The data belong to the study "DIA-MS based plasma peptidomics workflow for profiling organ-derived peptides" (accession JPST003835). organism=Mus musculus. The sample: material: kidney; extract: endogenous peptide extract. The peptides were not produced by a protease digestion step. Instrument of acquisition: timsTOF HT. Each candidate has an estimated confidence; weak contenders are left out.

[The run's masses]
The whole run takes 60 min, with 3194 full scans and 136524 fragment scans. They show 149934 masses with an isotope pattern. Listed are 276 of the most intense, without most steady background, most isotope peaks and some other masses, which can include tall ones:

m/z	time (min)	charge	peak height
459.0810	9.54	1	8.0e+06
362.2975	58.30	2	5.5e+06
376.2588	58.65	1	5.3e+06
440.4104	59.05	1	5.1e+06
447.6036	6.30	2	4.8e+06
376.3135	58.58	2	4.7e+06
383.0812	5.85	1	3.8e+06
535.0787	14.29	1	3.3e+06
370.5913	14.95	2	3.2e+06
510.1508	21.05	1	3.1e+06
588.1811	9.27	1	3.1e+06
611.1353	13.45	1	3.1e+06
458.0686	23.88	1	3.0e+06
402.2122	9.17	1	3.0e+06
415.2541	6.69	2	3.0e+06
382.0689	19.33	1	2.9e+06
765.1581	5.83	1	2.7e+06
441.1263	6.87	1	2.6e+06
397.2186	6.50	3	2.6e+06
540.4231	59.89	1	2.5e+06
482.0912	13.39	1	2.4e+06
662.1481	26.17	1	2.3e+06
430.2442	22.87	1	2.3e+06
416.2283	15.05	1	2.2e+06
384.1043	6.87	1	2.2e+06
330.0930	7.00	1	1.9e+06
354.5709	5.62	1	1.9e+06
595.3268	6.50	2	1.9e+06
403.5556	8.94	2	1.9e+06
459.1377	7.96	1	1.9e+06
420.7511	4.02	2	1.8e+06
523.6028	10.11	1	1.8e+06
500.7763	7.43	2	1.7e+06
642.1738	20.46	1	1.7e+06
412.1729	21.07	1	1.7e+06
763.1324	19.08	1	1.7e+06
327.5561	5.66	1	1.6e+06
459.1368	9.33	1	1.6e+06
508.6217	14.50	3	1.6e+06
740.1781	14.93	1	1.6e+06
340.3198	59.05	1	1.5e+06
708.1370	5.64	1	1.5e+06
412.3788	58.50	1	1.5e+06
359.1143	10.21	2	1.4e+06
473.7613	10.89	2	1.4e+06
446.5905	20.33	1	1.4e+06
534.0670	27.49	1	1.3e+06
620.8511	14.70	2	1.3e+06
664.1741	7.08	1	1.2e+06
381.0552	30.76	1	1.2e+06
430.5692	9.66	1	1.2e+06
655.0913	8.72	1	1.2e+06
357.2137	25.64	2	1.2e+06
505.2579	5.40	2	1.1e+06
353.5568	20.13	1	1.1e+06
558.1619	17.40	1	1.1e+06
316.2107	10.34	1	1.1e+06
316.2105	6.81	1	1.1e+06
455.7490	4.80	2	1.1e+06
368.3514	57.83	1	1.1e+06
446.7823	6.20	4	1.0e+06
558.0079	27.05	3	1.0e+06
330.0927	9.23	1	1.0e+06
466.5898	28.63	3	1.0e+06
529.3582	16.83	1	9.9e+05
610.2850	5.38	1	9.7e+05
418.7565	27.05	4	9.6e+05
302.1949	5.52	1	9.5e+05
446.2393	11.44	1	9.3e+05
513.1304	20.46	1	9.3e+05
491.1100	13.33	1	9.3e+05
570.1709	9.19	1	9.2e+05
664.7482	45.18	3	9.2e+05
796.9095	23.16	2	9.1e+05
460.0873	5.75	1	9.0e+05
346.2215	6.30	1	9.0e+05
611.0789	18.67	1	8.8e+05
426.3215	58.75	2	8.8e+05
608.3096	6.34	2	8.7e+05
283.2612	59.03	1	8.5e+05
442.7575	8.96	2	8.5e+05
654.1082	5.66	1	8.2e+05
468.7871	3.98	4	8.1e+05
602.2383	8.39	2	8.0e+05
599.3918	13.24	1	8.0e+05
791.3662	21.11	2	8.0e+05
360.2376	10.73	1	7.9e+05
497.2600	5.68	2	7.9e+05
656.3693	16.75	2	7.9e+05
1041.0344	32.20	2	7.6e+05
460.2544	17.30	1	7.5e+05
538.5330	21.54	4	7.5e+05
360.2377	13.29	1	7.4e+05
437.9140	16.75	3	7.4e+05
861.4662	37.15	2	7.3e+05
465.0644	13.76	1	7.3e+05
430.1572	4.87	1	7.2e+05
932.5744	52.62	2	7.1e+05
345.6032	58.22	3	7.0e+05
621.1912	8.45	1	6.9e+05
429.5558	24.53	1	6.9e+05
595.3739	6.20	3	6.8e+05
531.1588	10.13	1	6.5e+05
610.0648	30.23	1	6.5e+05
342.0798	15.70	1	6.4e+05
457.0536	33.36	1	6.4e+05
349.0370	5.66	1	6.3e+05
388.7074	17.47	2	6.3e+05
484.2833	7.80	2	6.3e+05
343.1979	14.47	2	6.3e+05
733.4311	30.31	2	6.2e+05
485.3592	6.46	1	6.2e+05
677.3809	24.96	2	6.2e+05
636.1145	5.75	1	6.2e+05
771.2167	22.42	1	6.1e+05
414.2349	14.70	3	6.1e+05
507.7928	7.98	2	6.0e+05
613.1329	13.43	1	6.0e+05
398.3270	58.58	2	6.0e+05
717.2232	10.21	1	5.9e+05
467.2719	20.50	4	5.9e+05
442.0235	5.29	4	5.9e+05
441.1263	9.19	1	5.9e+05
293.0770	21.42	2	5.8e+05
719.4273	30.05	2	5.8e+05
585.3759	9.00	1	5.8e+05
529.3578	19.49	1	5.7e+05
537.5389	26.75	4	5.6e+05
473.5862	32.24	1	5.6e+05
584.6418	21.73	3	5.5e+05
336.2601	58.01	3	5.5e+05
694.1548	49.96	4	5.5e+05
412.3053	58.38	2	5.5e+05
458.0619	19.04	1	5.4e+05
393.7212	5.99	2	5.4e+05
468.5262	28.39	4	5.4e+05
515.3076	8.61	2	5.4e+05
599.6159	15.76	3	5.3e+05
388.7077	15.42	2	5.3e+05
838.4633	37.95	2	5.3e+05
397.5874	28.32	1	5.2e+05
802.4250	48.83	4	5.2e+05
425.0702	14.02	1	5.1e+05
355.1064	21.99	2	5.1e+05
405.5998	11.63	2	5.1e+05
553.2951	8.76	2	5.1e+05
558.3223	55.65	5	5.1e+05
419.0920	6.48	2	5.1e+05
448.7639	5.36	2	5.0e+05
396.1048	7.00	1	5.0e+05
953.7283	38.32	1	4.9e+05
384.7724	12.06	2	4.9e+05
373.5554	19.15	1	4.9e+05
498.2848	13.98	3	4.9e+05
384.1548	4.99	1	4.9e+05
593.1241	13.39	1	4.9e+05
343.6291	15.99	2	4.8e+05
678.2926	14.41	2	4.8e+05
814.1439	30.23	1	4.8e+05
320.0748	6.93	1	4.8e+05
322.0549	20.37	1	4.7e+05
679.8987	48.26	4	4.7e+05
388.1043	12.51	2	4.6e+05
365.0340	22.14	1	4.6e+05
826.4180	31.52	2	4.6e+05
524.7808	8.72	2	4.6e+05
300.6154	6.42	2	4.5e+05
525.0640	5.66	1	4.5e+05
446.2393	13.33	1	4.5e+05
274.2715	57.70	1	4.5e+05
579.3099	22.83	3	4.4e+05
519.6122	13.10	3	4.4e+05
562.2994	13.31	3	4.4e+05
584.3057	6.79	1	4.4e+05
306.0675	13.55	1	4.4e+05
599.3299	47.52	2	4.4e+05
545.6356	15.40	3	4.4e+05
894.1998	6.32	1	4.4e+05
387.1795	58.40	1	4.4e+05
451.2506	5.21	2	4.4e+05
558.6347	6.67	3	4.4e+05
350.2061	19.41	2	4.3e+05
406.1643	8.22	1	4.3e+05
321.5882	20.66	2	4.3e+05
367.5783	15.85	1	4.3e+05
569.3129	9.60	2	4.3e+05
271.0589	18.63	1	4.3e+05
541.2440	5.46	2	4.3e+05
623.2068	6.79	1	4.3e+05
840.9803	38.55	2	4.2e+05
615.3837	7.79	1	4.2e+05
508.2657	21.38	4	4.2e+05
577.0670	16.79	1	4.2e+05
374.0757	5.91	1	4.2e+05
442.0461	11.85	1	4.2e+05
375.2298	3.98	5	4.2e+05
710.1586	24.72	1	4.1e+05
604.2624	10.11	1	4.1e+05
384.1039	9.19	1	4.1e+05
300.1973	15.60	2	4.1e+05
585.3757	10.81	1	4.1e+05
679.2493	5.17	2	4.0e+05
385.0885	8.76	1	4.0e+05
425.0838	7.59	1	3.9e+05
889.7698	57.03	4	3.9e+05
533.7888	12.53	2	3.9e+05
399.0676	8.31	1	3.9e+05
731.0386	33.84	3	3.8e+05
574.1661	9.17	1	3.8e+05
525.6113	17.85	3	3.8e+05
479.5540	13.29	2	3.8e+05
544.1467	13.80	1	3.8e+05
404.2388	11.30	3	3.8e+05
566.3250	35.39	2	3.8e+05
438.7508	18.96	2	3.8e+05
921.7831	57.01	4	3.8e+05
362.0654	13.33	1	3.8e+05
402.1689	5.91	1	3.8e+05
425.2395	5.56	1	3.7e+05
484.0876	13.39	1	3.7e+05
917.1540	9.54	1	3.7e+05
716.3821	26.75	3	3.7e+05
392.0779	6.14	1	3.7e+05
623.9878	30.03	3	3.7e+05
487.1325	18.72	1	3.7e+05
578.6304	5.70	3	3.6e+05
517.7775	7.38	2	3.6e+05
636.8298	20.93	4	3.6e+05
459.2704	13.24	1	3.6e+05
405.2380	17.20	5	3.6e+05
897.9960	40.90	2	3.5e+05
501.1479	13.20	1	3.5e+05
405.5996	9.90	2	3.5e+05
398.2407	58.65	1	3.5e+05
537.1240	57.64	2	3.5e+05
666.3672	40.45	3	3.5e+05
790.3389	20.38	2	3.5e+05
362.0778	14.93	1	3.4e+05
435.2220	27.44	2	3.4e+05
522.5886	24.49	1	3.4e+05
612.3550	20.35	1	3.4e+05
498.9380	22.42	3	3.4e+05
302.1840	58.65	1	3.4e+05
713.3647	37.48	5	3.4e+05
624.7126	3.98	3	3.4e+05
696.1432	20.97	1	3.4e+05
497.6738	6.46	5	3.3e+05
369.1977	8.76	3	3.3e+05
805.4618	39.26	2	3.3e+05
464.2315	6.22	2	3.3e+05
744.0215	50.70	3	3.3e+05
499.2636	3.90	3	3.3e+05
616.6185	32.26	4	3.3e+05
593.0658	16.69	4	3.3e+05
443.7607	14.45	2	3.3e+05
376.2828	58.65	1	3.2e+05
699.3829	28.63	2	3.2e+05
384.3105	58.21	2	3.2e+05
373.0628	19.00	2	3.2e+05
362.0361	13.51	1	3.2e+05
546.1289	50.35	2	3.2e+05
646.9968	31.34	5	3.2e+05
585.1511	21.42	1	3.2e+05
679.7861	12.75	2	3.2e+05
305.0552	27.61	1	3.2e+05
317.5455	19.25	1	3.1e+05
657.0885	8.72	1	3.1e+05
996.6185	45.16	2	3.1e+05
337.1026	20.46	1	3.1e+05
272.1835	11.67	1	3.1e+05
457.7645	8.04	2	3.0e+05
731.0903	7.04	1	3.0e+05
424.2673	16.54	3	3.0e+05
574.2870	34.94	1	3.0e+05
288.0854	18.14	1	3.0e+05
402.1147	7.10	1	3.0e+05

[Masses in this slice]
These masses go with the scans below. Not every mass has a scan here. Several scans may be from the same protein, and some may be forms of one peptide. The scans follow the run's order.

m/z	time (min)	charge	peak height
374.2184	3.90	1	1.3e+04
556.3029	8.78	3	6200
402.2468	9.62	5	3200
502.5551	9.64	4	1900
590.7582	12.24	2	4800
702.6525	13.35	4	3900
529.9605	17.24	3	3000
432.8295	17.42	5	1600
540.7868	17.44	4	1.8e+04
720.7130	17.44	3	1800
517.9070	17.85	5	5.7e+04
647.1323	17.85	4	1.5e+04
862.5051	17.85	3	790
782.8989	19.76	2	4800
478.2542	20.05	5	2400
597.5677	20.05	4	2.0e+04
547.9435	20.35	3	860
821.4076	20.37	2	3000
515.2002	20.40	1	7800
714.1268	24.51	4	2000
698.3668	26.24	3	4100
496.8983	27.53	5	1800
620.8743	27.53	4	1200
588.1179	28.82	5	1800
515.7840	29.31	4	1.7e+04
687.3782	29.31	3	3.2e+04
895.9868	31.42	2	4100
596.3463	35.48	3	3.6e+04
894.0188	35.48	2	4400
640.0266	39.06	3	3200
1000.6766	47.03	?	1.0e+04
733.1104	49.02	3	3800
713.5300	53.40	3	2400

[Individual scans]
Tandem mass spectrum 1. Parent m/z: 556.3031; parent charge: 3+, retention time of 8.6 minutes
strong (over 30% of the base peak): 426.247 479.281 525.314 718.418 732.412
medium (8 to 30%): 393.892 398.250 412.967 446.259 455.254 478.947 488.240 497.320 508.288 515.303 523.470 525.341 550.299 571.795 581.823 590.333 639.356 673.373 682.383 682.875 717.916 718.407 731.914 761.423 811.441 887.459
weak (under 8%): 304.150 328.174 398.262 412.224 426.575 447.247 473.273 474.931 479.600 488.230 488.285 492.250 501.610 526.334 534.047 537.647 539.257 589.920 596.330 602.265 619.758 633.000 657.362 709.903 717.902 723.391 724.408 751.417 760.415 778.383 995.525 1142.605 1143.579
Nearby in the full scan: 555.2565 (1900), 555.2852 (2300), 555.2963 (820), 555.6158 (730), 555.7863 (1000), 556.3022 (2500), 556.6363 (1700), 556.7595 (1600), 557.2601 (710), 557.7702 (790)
Sequences that fit:
* RTPAVPSAKRDPSVGE: 90%
From: Alpha-methylacyl-CoA racemase (Amacr, O09174)
Matched peaks:
426.247: b4+
525.314: b5+
497.320: a5+
590.333: b11++
673.373: b13-H2O++
398.250: a4+
731.914: b14++
550.299: p-H2O+++
571.795: y11++
887.459: y8+
581.823: b11-NH3++
508.288: b5-NH3+
682.383: b13++
446.259: b9-NH3++
760.415: b15++
488.230: y5+
304.150: y3+
751.417: b15-H2O++
723.391: b14-NH3++

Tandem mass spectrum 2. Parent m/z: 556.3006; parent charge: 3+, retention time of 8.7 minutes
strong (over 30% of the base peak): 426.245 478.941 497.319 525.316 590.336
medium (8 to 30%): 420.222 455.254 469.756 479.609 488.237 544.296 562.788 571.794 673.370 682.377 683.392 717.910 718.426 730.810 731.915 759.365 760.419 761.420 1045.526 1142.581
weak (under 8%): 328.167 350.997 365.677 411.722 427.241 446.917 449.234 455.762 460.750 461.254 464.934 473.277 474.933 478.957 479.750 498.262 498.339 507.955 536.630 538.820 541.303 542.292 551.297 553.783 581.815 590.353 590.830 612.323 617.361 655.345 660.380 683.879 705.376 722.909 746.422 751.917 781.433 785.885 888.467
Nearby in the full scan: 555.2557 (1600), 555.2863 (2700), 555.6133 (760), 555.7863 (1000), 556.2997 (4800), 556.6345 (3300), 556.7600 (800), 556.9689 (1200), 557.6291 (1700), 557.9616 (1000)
Same precursor as scan 1 and at about the same time. Recurring here: scan 1's b4+, b5+, b11++, b13++, b14++, b15++, y5+ and y11++.
Sequences that fit:
* RTPAVPSAKRDPSVGE: 99%
From: Alpha-methylacyl-CoA racemase (Amacr, O09174)
Matched peaks:
525.316: b5+
426.245: b4+
497.319: a5+
590.336: b11++
571.794: y11++
682.377: b13++
731.915: b14++
673.370: b13-H2O++
760.419: b15++
488.237: y5+
1142.581: y11+
759.365: y7+
1045.526: y10+
562.788: y11-H2O++
612.323: y12-H2O++
722.909: b14-H2O++
479.750: y9++
705.376: y14++
581.815: b11-NH3++
751.917: b15-NH3++

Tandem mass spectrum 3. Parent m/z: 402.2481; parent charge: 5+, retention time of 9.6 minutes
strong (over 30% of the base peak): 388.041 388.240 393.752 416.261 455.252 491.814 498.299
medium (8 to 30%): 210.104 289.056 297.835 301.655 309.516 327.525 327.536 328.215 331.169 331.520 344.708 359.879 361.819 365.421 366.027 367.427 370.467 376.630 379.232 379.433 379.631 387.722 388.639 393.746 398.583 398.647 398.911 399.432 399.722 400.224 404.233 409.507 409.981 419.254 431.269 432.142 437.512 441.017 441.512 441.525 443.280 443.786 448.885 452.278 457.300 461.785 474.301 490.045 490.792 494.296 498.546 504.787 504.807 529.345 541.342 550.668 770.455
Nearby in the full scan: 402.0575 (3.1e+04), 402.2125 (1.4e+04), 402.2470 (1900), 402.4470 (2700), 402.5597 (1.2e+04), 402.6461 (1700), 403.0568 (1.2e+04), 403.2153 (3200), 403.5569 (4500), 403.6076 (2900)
Sequences that fit:
* ERARERKVPVTRIGRLA: 90%
From: Atypical kinase COQ8A, mitochondrial (Coq8a, Q60936)
Matched peaks:
491.814: y9++
455.252: b7-NH3++
416.261: y4+
393.752: y7++
529.345: y5+
443.280: y8++
398.647: p-H2O^5
541.342: y10++
328.215: y9+++
504.787: b8-NH3++
399.722: b6++
309.516: b7+++

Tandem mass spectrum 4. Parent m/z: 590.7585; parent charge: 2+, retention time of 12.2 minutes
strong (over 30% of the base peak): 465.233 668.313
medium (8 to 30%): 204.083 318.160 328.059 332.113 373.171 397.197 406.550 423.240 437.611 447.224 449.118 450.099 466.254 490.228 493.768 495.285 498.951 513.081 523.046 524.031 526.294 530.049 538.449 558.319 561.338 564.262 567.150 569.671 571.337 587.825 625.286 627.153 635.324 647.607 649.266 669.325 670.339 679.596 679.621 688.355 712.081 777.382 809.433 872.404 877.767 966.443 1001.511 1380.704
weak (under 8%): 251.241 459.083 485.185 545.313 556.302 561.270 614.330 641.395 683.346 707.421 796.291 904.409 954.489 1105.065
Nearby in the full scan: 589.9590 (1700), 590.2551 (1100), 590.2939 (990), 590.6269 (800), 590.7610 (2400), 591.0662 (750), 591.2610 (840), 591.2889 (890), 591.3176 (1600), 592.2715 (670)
Sequences that fit: none found

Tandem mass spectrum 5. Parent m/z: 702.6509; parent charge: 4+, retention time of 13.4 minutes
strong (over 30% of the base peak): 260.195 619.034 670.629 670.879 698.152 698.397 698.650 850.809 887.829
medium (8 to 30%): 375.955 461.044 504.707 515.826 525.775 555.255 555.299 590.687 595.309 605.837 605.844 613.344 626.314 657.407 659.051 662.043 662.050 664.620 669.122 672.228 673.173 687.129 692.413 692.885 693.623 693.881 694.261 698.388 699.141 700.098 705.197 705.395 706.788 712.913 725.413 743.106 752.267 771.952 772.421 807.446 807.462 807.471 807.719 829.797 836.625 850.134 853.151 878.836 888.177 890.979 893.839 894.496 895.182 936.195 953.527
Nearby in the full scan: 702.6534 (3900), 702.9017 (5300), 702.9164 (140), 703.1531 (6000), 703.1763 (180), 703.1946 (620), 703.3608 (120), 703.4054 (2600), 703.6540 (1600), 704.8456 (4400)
Sequences that fit:
* LKPRAEEERRIAAEEKKRLDELK: 90%
From: ATP synthase F(0) complex subunit e, mitochondrial (Atp5me, Q06185)
Matched peaks:
698.397: p-NH3++++
698.650: p-NH3++++ M+1
698.152: p-H2O++++
887.829: b22+++
670.879: y11-H2O++
260.195: y2+
619.034: y15+++
771.952: y13++
725.413: b12++
850.134: b21+++
662.050: y16+++
555.299: b9++
807.446: b7-NH3+

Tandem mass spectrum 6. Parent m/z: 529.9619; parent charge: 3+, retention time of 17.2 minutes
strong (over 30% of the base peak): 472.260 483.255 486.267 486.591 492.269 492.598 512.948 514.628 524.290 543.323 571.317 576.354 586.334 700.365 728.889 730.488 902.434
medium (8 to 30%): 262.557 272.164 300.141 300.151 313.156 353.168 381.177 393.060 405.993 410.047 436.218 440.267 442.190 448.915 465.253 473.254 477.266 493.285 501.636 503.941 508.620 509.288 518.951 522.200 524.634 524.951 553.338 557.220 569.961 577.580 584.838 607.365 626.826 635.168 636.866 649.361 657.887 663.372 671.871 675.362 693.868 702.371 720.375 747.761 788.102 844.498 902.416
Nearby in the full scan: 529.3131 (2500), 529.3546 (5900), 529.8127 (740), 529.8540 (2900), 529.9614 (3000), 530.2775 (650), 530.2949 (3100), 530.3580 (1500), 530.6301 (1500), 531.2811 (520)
Sequences that fit:
* SDRIVESDKLKANL: 90%
From: Alpha-methylacyl-CoA racemase (Amacr, O09174)
Matched peaks:
571.317: b5+
524.290: p-NH3+++
728.889: b13++
543.323: a5+
472.260: b4+
700.365: b6+
300.151: y3-NH3+
671.871: b12++
720.375: b13-NH3++
902.416: b8+
509.288: y9++

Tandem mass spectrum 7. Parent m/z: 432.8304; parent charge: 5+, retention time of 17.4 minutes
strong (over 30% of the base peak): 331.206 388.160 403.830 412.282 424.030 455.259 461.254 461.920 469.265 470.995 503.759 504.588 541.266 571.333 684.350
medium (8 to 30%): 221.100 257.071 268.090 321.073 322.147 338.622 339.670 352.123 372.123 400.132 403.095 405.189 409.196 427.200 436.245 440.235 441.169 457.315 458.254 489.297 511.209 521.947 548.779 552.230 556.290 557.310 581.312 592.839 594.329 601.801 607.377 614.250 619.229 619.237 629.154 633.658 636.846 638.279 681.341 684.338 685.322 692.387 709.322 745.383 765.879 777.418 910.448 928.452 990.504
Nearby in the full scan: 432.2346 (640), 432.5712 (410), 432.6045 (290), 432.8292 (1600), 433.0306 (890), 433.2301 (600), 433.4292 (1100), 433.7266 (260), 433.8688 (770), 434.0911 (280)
Sequences that fit:
* LNLQEYQSKKLMSEHGVR: 90%
From: Succinate--CoA ligase [GDP-forming] subunit beta, mitochondrial (Suclg2, Q9Z2I8)
Matched peaks:
331.206: y3+
469.265: b4+
684.338: y6+
592.839: y10++
521.947: b13+++
910.448: y15++
928.452: y8+

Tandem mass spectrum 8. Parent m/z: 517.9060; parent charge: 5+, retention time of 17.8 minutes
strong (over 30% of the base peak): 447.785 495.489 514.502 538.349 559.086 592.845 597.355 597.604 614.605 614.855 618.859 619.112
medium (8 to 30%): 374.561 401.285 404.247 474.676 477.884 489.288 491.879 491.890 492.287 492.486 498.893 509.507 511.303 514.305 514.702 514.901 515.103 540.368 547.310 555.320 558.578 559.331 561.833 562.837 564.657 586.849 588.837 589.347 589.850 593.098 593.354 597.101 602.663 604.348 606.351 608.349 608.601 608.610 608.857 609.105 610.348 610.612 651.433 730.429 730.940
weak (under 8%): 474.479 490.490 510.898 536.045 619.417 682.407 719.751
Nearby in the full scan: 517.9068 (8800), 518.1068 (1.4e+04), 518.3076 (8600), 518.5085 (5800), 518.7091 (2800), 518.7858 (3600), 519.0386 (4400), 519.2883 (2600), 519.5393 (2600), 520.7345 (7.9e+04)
Sequences that fit:
* ISHGRVYRRLGLGPESRIHLLR: 90%
From: Large ribosomal subunit protein bL17m (Mrpl17, Q9D8P4)
Matched peaks:
447.785: y7++
514.502: p-NH3^5
538.349: y4+
514.702: p-NH3^5 M+1
514.901: p-NH3^5 M+2
515.103: p-NH3^5 M+3
401.285: y3+
651.433: y5+
564.657: b15+++
477.884: y20^5
589.850: y10++ M+1
589.347: y10++
730.940: y13++
489.288: b13+++
514.305: p-H2O^5

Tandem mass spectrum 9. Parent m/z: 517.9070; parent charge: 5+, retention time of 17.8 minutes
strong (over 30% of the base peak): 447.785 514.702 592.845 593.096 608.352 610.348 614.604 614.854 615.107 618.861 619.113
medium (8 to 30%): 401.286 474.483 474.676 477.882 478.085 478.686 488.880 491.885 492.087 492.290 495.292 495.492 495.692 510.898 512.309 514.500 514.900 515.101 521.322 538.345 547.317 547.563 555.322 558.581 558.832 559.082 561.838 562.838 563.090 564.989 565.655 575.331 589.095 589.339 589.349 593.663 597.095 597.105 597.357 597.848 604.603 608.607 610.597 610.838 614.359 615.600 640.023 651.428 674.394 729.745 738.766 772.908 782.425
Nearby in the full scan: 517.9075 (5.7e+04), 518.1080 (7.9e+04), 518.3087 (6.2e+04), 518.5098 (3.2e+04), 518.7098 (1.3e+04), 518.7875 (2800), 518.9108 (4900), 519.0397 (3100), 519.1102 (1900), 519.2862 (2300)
The same precursor as scan 8 and at about the same time. Recurring here: that scan's y3+, y4+, y5+, y7++, y10++ and y20^5.
Sequences that fit:
* ISHGRVYRRLGLGPESRIHLLR: 90%
From: Large ribosomal subunit protein bL17m (Mrpl17, Q9D8P4)
Matched peaks:
447.785: y7++
538.345: y4+
495.692: y21^5 M+2
495.492: y21^5 M+1
478.085: y20^5 M+1
512.309: y8++
477.882: y20^5
651.428: y5+
401.286: y3+
495.292: y21^5
514.500: p-NH3^5
589.339: y10++
674.394: y12++
593.663: b16+++
521.322: y4-NH3+

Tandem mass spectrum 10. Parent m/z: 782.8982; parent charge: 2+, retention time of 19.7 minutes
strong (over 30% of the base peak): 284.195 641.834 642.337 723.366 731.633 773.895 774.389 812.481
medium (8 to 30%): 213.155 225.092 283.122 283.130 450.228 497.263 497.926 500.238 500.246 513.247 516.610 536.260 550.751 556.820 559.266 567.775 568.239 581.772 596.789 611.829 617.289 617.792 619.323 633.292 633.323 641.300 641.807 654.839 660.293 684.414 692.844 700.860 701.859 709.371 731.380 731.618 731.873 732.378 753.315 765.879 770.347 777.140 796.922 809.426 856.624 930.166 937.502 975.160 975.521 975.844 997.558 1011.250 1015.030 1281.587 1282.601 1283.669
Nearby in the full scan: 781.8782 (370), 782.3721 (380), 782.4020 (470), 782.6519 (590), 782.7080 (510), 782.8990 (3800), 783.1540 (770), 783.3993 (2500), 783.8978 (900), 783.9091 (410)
Sequences that fit:
* VLAPRFQGQNGNYT: 90%
From: Large ribosomal subunit protein bL17m (Mrpl17, Q9D8P4)
Matched peaks:
774.389: p-NH3++
723.366: b13++
812.481: b7+
642.337: b12++ M+1
284.195: b3+
641.834: b12++
773.895: p-H2O++
753.315: y7+
997.558: b9+
641.807: y11++ M+1
568.239: y5+
641.300: y11++
684.414: b6+
283.130: y2+
1282.601: y11+ M+1
1281.587: y11+
633.323: b12-NH3++

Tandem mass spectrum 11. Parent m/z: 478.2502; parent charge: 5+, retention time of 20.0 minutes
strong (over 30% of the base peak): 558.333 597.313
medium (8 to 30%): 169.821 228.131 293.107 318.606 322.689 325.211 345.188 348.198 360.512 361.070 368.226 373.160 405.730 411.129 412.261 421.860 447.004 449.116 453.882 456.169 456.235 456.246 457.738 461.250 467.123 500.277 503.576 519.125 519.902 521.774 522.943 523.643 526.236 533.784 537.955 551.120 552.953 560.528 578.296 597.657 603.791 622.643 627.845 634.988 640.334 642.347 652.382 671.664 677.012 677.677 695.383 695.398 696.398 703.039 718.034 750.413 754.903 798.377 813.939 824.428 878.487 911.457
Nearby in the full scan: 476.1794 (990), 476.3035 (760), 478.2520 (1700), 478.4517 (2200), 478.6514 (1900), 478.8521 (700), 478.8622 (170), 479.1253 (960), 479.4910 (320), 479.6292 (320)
Sequences that fit:
* LNLQEYQSKKLMSEHGVRVQ: 90%
From: Succinate--CoA ligase [GDP-forming] subunit beta, mitochondrial (Suclg2, Q9Z2I8)
Matched peaks:
558.333: y5+
597.313: y15+++
500.277: y13+++
642.347: y11++
695.398: y6+
640.334: y16+++
348.198: y6++
911.457: y8+
813.939: y14++
412.261: GVRV internal
456.235: y8++
228.131: b2+
578.296: y10++
824.428: y7+

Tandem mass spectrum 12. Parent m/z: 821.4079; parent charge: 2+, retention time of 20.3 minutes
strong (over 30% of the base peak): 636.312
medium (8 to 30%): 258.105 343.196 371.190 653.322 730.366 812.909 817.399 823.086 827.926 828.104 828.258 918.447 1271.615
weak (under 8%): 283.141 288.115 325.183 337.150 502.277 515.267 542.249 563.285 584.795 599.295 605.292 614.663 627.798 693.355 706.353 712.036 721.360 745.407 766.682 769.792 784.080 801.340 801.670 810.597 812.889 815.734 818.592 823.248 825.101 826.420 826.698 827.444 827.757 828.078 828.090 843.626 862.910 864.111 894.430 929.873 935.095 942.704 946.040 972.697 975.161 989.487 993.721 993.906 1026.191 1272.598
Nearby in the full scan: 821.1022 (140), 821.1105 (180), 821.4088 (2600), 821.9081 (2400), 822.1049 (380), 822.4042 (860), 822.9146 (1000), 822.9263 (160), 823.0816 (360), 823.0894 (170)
Sequences that fit:
* EAGLPGQATSPMGRVNG: 99%
From: Atypical kinase COQ8A, mitochondrial (Coq8a, Q60936)
Matched peaks:
636.312: y13++
343.196: a4+
653.322: b7+
1271.615: y13+
817.399: y8+
258.105: b3+
730.366: y7+
918.447: y9+
371.190: b4+
706.353: b8-H2O+
812.889: p-NH3++
283.141: PGQ internal
627.798: y13-NH3++
894.430: b10-H2O+
721.360: y15++
989.487: y10+
502.277: y5+

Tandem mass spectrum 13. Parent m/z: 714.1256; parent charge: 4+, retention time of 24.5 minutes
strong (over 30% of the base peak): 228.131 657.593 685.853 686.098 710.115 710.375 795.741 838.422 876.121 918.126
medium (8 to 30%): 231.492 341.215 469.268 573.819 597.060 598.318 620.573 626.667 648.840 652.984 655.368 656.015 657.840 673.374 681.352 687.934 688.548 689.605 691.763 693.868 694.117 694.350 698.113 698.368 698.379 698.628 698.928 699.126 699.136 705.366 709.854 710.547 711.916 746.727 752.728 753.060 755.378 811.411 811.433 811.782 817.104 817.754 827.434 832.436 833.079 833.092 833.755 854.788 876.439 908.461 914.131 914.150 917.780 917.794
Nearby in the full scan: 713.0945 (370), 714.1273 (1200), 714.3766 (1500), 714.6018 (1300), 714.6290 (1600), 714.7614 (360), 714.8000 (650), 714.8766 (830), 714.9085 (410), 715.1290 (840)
Relative to scan 11, this peptide measures about 466.26 Da heavier. The peaks in common include scan 11's b2+. Moved by the same mass, divided by the ion's charge: that scan's y10++ to 811.411 (y13++ here), y15+++ to 752.728 (y18+++ here).
Sequences that fit:
* LNLQEYQSKKLM(ox)SEHGVRVQRFF: 99%
From: Succinate--CoA ligase [GDP-forming] subunit beta, mitochondrial (Suclg2, Q9Z2I8)
Matched peaks:
876.121: y21+++
228.131: b2+
838.422: y20+++
686.098: y22++++ M+1
795.741: b20+++
685.853: y22++++
914.131: y22+++
753.060: b19+++
341.215: b3+
811.411: y13++
698.379: y17+++
752.728: y18+++
469.268: b4+
598.318: b5+
709.854: p-NH3++++
673.374: b11++
681.352: y11++
626.667: y15+++

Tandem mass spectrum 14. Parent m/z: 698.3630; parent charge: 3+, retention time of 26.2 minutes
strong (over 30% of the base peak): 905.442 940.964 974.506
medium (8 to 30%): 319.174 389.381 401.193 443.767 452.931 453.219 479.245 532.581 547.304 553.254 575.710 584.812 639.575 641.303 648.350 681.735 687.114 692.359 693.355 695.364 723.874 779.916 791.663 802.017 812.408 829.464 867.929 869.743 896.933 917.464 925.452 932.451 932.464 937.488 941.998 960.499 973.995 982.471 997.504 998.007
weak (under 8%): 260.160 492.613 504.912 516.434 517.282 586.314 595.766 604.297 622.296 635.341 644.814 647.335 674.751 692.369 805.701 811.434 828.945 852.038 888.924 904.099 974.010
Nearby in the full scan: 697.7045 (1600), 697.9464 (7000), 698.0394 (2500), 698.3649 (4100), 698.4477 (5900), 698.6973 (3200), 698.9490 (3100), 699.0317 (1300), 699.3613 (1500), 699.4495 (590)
Sequences that fit:
* VLAPRFQGQNGNYTRMLQ: 99%
From: Large ribosomal subunit protein bL17m (Mrpl17, Q9D8P4)
Matched peaks:
940.964: y16++
905.442: y15++
917.464: b16++
648.350: y5+
932.451: y16-NH3++
998.007: y17++ M+1
925.452: y7+
896.933: y15-NH3++
692.359: p-H2O+++
584.812: b11++
997.504: y17++
547.304: y4+
982.471: y8+
641.303: y11++
260.160: y2+
974.010: b17++

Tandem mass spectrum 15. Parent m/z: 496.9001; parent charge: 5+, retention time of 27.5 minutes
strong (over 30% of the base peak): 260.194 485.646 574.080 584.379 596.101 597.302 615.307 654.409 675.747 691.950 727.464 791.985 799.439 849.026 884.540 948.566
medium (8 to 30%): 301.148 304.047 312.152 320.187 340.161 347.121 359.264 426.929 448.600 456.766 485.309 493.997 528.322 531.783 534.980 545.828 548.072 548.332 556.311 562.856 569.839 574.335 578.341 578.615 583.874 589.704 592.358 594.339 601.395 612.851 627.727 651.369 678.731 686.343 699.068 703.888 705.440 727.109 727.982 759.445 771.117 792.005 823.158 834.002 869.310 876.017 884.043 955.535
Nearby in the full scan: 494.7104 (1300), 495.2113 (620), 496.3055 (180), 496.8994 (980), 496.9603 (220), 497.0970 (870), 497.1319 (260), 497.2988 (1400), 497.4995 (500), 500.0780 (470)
Sequences that fit:
* VANTAKEALEAAKRLNAKEIVLK: 90%
From: Succinate--CoA ligase [GDP-forming] subunit beta, mitochondrial (Suclg2, Q9Z2I8)
Matched peaks:
727.464: y13++
791.985: y14++
691.950: y12++
884.540: y16++ M+1
260.194: y2+
948.566: y17++
485.646: y13+++ M+1
601.395: y5+
528.322: y14+++
359.264: y3+
884.043: y16++
485.309: y13+++
589.704: y16+++
583.874: y10-NH3++

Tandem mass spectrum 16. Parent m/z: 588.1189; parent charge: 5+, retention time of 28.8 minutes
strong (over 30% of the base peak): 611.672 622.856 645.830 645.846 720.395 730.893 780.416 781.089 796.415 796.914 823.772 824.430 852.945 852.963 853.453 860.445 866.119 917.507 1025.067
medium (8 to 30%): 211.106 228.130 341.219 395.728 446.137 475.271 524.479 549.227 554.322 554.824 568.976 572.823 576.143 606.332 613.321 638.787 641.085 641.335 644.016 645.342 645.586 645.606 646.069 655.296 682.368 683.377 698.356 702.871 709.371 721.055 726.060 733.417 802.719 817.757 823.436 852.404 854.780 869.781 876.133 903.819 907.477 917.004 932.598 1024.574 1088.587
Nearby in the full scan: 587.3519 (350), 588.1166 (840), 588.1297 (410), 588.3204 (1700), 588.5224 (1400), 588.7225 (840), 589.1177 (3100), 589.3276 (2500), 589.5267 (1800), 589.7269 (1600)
Relative to scan 11, the neutral mass is about 549.34 Da heavier. Moved by the same mass, divided by the ion's charge: scan 11's y6++ to 622.856 (y10++ here), y8++ to 730.893 (y12++ here), y11++ to 917.004 (y15++ here), y13+++ to 683.377 (y17+++ here), y14++ to 1088.587 (y18++ here).
Sequences that fit:
* LNLQEYQSKKLMSEHGVRVQRFFV: 99%
From: Succinate--CoA ligase [GDP-forming] subunit beta, mitochondrial (Suclg2, Q9Z2I8)
Matched peaks:
622.856: y10++
796.914: y13++ M+1
853.453: y14++ M+1
866.119: y21+++
730.893: y12++
917.507: y15++ M+1
796.415: y13++
611.672: y15+++
780.416: y19+++
852.945: y14++
917.004: y15++
554.824: y9++ M+1
683.377: y17+++
554.322: y9++
823.436: y20+++
1024.574: y17++
568.976: y14+++
341.219: b3+
726.060: y18+++
549.227: QEYQ internal
903.819: y22+++
211.106: b2-NH3+
1088.587: y18++

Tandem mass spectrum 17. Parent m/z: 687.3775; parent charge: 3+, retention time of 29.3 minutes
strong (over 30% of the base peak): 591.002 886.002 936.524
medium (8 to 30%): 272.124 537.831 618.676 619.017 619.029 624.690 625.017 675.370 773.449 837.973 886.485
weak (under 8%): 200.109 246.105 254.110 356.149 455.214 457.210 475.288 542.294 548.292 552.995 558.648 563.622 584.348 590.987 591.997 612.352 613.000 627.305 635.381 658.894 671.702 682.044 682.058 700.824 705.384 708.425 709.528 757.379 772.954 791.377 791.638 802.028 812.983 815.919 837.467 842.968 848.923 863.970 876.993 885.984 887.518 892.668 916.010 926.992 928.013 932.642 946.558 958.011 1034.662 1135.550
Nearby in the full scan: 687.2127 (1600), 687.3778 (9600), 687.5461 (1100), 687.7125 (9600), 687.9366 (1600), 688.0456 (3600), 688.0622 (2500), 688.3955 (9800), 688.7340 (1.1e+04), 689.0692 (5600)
Sequences that fit:
* STTPEEVLEKLKTEAEKK: 99%
From: UPF0235 protein C15orf40 homolog (Q9CRC3)
Matched peaks:
886.002: y15++
591.002: y15+++
936.524: y16++
272.124: b3-H2O+
537.831: y9++
772.954: y13++
475.288: y4+
837.467: y14++
455.214: PEEV internal
928.013: y16-NH3++
356.149: PEE internal
876.993: y15-H2O++
658.894: y11++
708.425: y12++
946.558: y8+
705.384: y6+

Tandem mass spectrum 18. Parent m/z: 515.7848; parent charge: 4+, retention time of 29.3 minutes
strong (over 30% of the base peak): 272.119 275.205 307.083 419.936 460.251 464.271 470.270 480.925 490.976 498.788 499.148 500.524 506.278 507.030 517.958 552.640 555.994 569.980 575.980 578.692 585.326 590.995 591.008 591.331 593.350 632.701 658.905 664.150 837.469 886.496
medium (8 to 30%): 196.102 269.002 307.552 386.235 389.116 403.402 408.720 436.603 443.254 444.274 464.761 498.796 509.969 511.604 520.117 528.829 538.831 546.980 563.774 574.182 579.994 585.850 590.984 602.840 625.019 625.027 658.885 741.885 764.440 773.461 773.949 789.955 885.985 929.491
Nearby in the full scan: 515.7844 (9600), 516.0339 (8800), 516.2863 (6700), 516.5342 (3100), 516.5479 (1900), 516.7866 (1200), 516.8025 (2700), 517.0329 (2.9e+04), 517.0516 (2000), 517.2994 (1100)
Same neutral mass as scan 17, in a different charge state and at about the same time. Recurring here: scan 17's y11++, y15++ and y15+++.
Sequences that fit:
* STTPEEVLEKLKTEAEKK: 60%
* anything else: 40%
From: UPF0235 protein C15orf40 homolog (Q9CRC3), if the peptide is right
Matched peaks:
591.331: y15+++ M+1
590.995: y15+++
272.119: b3-H2O+
275.205: y2+
885.985: y15++
408.720: y7-NH3++
658.885: y11++
386.235: y3-H2O+

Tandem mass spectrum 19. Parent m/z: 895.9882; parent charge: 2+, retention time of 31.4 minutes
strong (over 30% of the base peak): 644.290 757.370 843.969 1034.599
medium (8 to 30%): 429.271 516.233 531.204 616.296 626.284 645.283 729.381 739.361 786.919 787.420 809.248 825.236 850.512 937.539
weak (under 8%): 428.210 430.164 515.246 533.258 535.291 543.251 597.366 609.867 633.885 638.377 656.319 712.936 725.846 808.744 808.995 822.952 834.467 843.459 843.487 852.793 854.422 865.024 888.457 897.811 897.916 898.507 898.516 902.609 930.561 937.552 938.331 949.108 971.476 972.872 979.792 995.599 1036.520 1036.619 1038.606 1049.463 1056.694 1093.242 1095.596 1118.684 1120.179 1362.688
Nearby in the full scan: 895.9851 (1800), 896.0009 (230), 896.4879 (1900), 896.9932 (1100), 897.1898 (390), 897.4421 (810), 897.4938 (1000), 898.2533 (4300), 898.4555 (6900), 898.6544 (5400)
Sequences that fit:
* ITDGEQLPSPRPAPLLS: 99%
From: Alpha-methylacyl-CoA racemase (Amacr, O09174)
Matched peaks:
1034.599: y10+
644.290: b6+
757.370: b7+
739.361: b7-H2O+
516.233: b5+
850.512: y8+
616.296: a6+
787.420: b15++ M+1
626.284: b6-H2O+
429.271: y4+
786.919: b15++
729.381: a7+
843.459: b16++
937.552: y9+
854.422: b8+
597.366: y6+
1362.688: b13+
834.467: b16-H2O++
638.377: y12++

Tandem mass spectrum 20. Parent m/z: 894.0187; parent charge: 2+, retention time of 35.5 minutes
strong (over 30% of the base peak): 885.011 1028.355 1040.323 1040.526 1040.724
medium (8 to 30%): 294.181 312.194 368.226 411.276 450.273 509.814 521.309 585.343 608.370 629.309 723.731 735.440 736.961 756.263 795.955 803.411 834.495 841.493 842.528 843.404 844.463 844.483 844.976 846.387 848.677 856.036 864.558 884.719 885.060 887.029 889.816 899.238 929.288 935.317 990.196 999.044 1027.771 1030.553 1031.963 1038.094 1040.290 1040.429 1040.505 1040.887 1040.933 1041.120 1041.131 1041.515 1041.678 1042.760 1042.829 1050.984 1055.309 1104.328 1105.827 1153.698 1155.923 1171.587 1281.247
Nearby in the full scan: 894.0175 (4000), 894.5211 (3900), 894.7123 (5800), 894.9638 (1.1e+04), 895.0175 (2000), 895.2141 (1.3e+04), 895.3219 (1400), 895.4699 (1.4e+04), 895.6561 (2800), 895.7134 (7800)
Sequences that fit:
* VPPVQVSPLIKFGRYS: 90%
From: ATP synthase F(0) complex subunit e, mitochondrial (Atp5me, Q06185)
Matched peaks:
885.011: p-H2O++
795.955: y14++
294.181: b3+
841.493: b15++
844.483: y15++
629.309: y5+
521.309: b5+

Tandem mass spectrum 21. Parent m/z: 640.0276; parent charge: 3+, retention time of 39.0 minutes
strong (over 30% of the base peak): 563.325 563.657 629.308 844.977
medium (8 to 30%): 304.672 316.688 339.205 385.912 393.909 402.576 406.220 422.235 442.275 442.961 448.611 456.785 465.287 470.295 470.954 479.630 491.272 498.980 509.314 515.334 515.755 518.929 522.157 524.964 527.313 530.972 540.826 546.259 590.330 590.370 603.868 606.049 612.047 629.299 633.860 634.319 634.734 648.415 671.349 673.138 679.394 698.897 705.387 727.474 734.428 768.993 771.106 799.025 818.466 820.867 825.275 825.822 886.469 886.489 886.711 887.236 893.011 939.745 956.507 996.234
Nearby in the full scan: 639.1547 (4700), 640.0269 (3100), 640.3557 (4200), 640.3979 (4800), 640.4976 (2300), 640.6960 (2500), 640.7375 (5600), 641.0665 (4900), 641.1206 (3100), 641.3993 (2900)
Sequences that fit:
* MVPPVQVSPLIKFGRYS: 60%
* anything else: 40%
From: ATP synthase F(0) complex subunit e, mitochondrial (Atp5me, Q06185), if the peptide is right
Matched peaks:
563.657: y15+++ M+1
563.325: y15+++
629.308: y5+
633.860: y11++
530.972: y14+++

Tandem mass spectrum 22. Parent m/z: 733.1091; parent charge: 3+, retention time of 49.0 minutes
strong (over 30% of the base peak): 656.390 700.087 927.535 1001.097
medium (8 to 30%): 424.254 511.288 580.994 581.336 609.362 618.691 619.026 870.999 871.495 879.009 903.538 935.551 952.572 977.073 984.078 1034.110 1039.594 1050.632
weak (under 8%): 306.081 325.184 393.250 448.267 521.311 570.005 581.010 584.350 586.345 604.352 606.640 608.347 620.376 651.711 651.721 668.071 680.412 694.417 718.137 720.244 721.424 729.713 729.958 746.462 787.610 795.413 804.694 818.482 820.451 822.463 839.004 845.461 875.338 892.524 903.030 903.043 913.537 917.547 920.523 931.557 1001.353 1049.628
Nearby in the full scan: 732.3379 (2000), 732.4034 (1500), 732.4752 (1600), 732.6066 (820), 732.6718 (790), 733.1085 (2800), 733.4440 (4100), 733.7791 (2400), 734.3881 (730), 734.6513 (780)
Relative to scan 20, the neutral mass is about 410.28 Da heavier. Recurring here: scan 20's b5+. Shifted by that mass, divided by the ion's charge: that scan's y5+ to 1039.594 (y9+ here), y14++ to 1001.097 (y18++ here), y15++ to 1049.628 (y19++ here).
Sequences that fit:
* VPPVQVSPLIKFGRYSALII: 99%
From: ATP synthase F(0) complex subunit e, mitochondrial (Atp5me, Q06185)
Matched peaks:
1001.097: y18++
700.087: y19+++
977.073: b18++
511.288: y9-H2O++
952.572: y17++
424.254: PVQV internal
1039.594: y9+
892.524: y8+
1049.628: y19++
920.523: b17++
917.547: b9+
521.311: b5+
620.376: b6+
325.184: PVQ internal
839.004: y15++
818.482: y7-NH3+
903.043: y16++
584.350: y10++
393.250: b4+

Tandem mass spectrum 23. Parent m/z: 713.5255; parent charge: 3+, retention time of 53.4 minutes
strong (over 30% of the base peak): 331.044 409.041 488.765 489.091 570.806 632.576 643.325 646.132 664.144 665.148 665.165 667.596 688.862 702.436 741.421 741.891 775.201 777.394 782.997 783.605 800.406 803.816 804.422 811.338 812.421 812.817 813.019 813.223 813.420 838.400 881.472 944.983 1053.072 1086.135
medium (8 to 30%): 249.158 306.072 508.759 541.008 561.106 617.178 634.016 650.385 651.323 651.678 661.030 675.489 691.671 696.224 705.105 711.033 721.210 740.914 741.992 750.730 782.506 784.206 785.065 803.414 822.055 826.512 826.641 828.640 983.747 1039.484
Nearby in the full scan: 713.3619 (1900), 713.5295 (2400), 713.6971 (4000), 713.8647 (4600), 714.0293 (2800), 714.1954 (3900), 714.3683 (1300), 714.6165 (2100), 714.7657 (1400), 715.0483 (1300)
Sequences that fit: no reliable match

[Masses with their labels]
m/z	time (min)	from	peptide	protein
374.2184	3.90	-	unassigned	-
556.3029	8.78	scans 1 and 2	RTPAVPSAKRDPSVGE	Amacr
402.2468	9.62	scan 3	ERARERKVPVTRIGRLA	Coq8a
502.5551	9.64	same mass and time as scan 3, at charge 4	ERARERKVPVTRIGRLA	Coq8a
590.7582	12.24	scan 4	unassigned	-
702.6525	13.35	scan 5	LKPRAEEERRIAAEEKKRLDELK	Atp5me
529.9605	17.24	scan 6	SDRIVESDKLKANL	Amacr
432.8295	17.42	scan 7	LNLQEYQSKKLMSEHGVR	Suclg2
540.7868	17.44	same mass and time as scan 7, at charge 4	LNLQEYQSKKLMSEHGVR	Suclg2
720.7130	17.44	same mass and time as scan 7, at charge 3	LNLQEYQSKKLMSEHGVR	Suclg2
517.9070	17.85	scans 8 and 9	ISHGRVYRRLGLGPESRIHLLR	Mrpl17
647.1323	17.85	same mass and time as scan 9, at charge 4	ISHGRVYRRLGLGPESRIHLLR	Mrpl17
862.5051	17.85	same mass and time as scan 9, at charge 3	ISHGRVYRRLGLGPESRIHLLR	Mrpl17
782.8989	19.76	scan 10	VLAPRFQGQNGNYT	Mrpl17
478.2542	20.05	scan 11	LNLQEYQSKKLMSEHGVRVQ	Suclg2
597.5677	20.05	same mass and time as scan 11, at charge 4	LNLQEYQSKKLMSEHGVRVQ	Suclg2
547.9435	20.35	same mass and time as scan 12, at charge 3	EAGLPGQATSPMGRVNG	Coq8a
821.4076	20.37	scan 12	EAGLPGQATSPMGRVNG	Coq8a
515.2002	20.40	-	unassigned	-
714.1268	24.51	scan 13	LNLQEYQSKKLM(ox)SEHGVRVQRFF	Suclg2
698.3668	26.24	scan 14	VLAPRFQGQNGNYTRMLQ	Mrpl17
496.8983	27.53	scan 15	VANTAKEALEAAKRLNAKEIVLK	Suclg2
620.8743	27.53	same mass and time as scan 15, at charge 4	VANTAKEALEAAKRLNAKEIVLK	Suclg2
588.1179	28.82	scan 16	LNLQEYQSKKLMSEHGVRVQRFFV	Suclg2
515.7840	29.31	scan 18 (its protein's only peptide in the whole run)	STTPEEVLEKLKTEAEKK (uncertain)	UPF0235 protein C15orf40 homolog (Q9CRC3), if the peptide is right (rests on one peptide)
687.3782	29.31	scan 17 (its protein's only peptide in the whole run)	STTPEEVLEKLKTEAEKK	UPF0235 protein C15orf40 homolog (Q9CRC3) (rests on one peptide)
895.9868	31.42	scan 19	ITDGEQLPSPRPAPLLS	Amacr
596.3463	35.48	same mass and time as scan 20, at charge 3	VPPVQVSPLIKFGRYS	Atp5me
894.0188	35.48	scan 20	VPPVQVSPLIKFGRYS	Atp5me
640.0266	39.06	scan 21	MVPPVQVSPLIKFGRYS (uncertain)	Atp5me, if the peptide is right
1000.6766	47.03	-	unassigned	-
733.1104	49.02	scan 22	VPPVQVSPLIKFGRYSALII	Atp5me
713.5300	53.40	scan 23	unassigned	-

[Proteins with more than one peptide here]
- Scans 1, 2, 6 and 19: 3 peptides of Alpha-methylacyl-CoA racemase (Amacr, O09174). These scans cover residues 315-347 and 368-381 of its 381 residues.
- Scans 3 and 12: 2 peptides of Atypical kinase COQ8A, mitochondrial (Coq8a, Q60936). These scans cover residues 124-140 and 196-212 of its 645 residues.
- Scans 5, 20 and 22: 3 peptides of ATP synthase F(0) complex subunit e, mitochondrial (Atp5me, Q06185). These scans cover residues 2-21 and 33-55 of its 71 residues. Scan 21 may belong here too.
- Scans 7, 11, 13, 15 and 16: 5 peptides of Succinate--CoA ligase [GDP-forming] subunit beta, mitochondrial (Suclg2, Q9Z2I8). These scans cover residues 39-84 of its 433 residues.
- Scans 8, 9, 10 and 14: 3 peptides of Large ribosomal subunit protein bL17m (Mrpl17, Q9D8P4). These scans cover residues 9-30 and 92-109 of its 176 residues.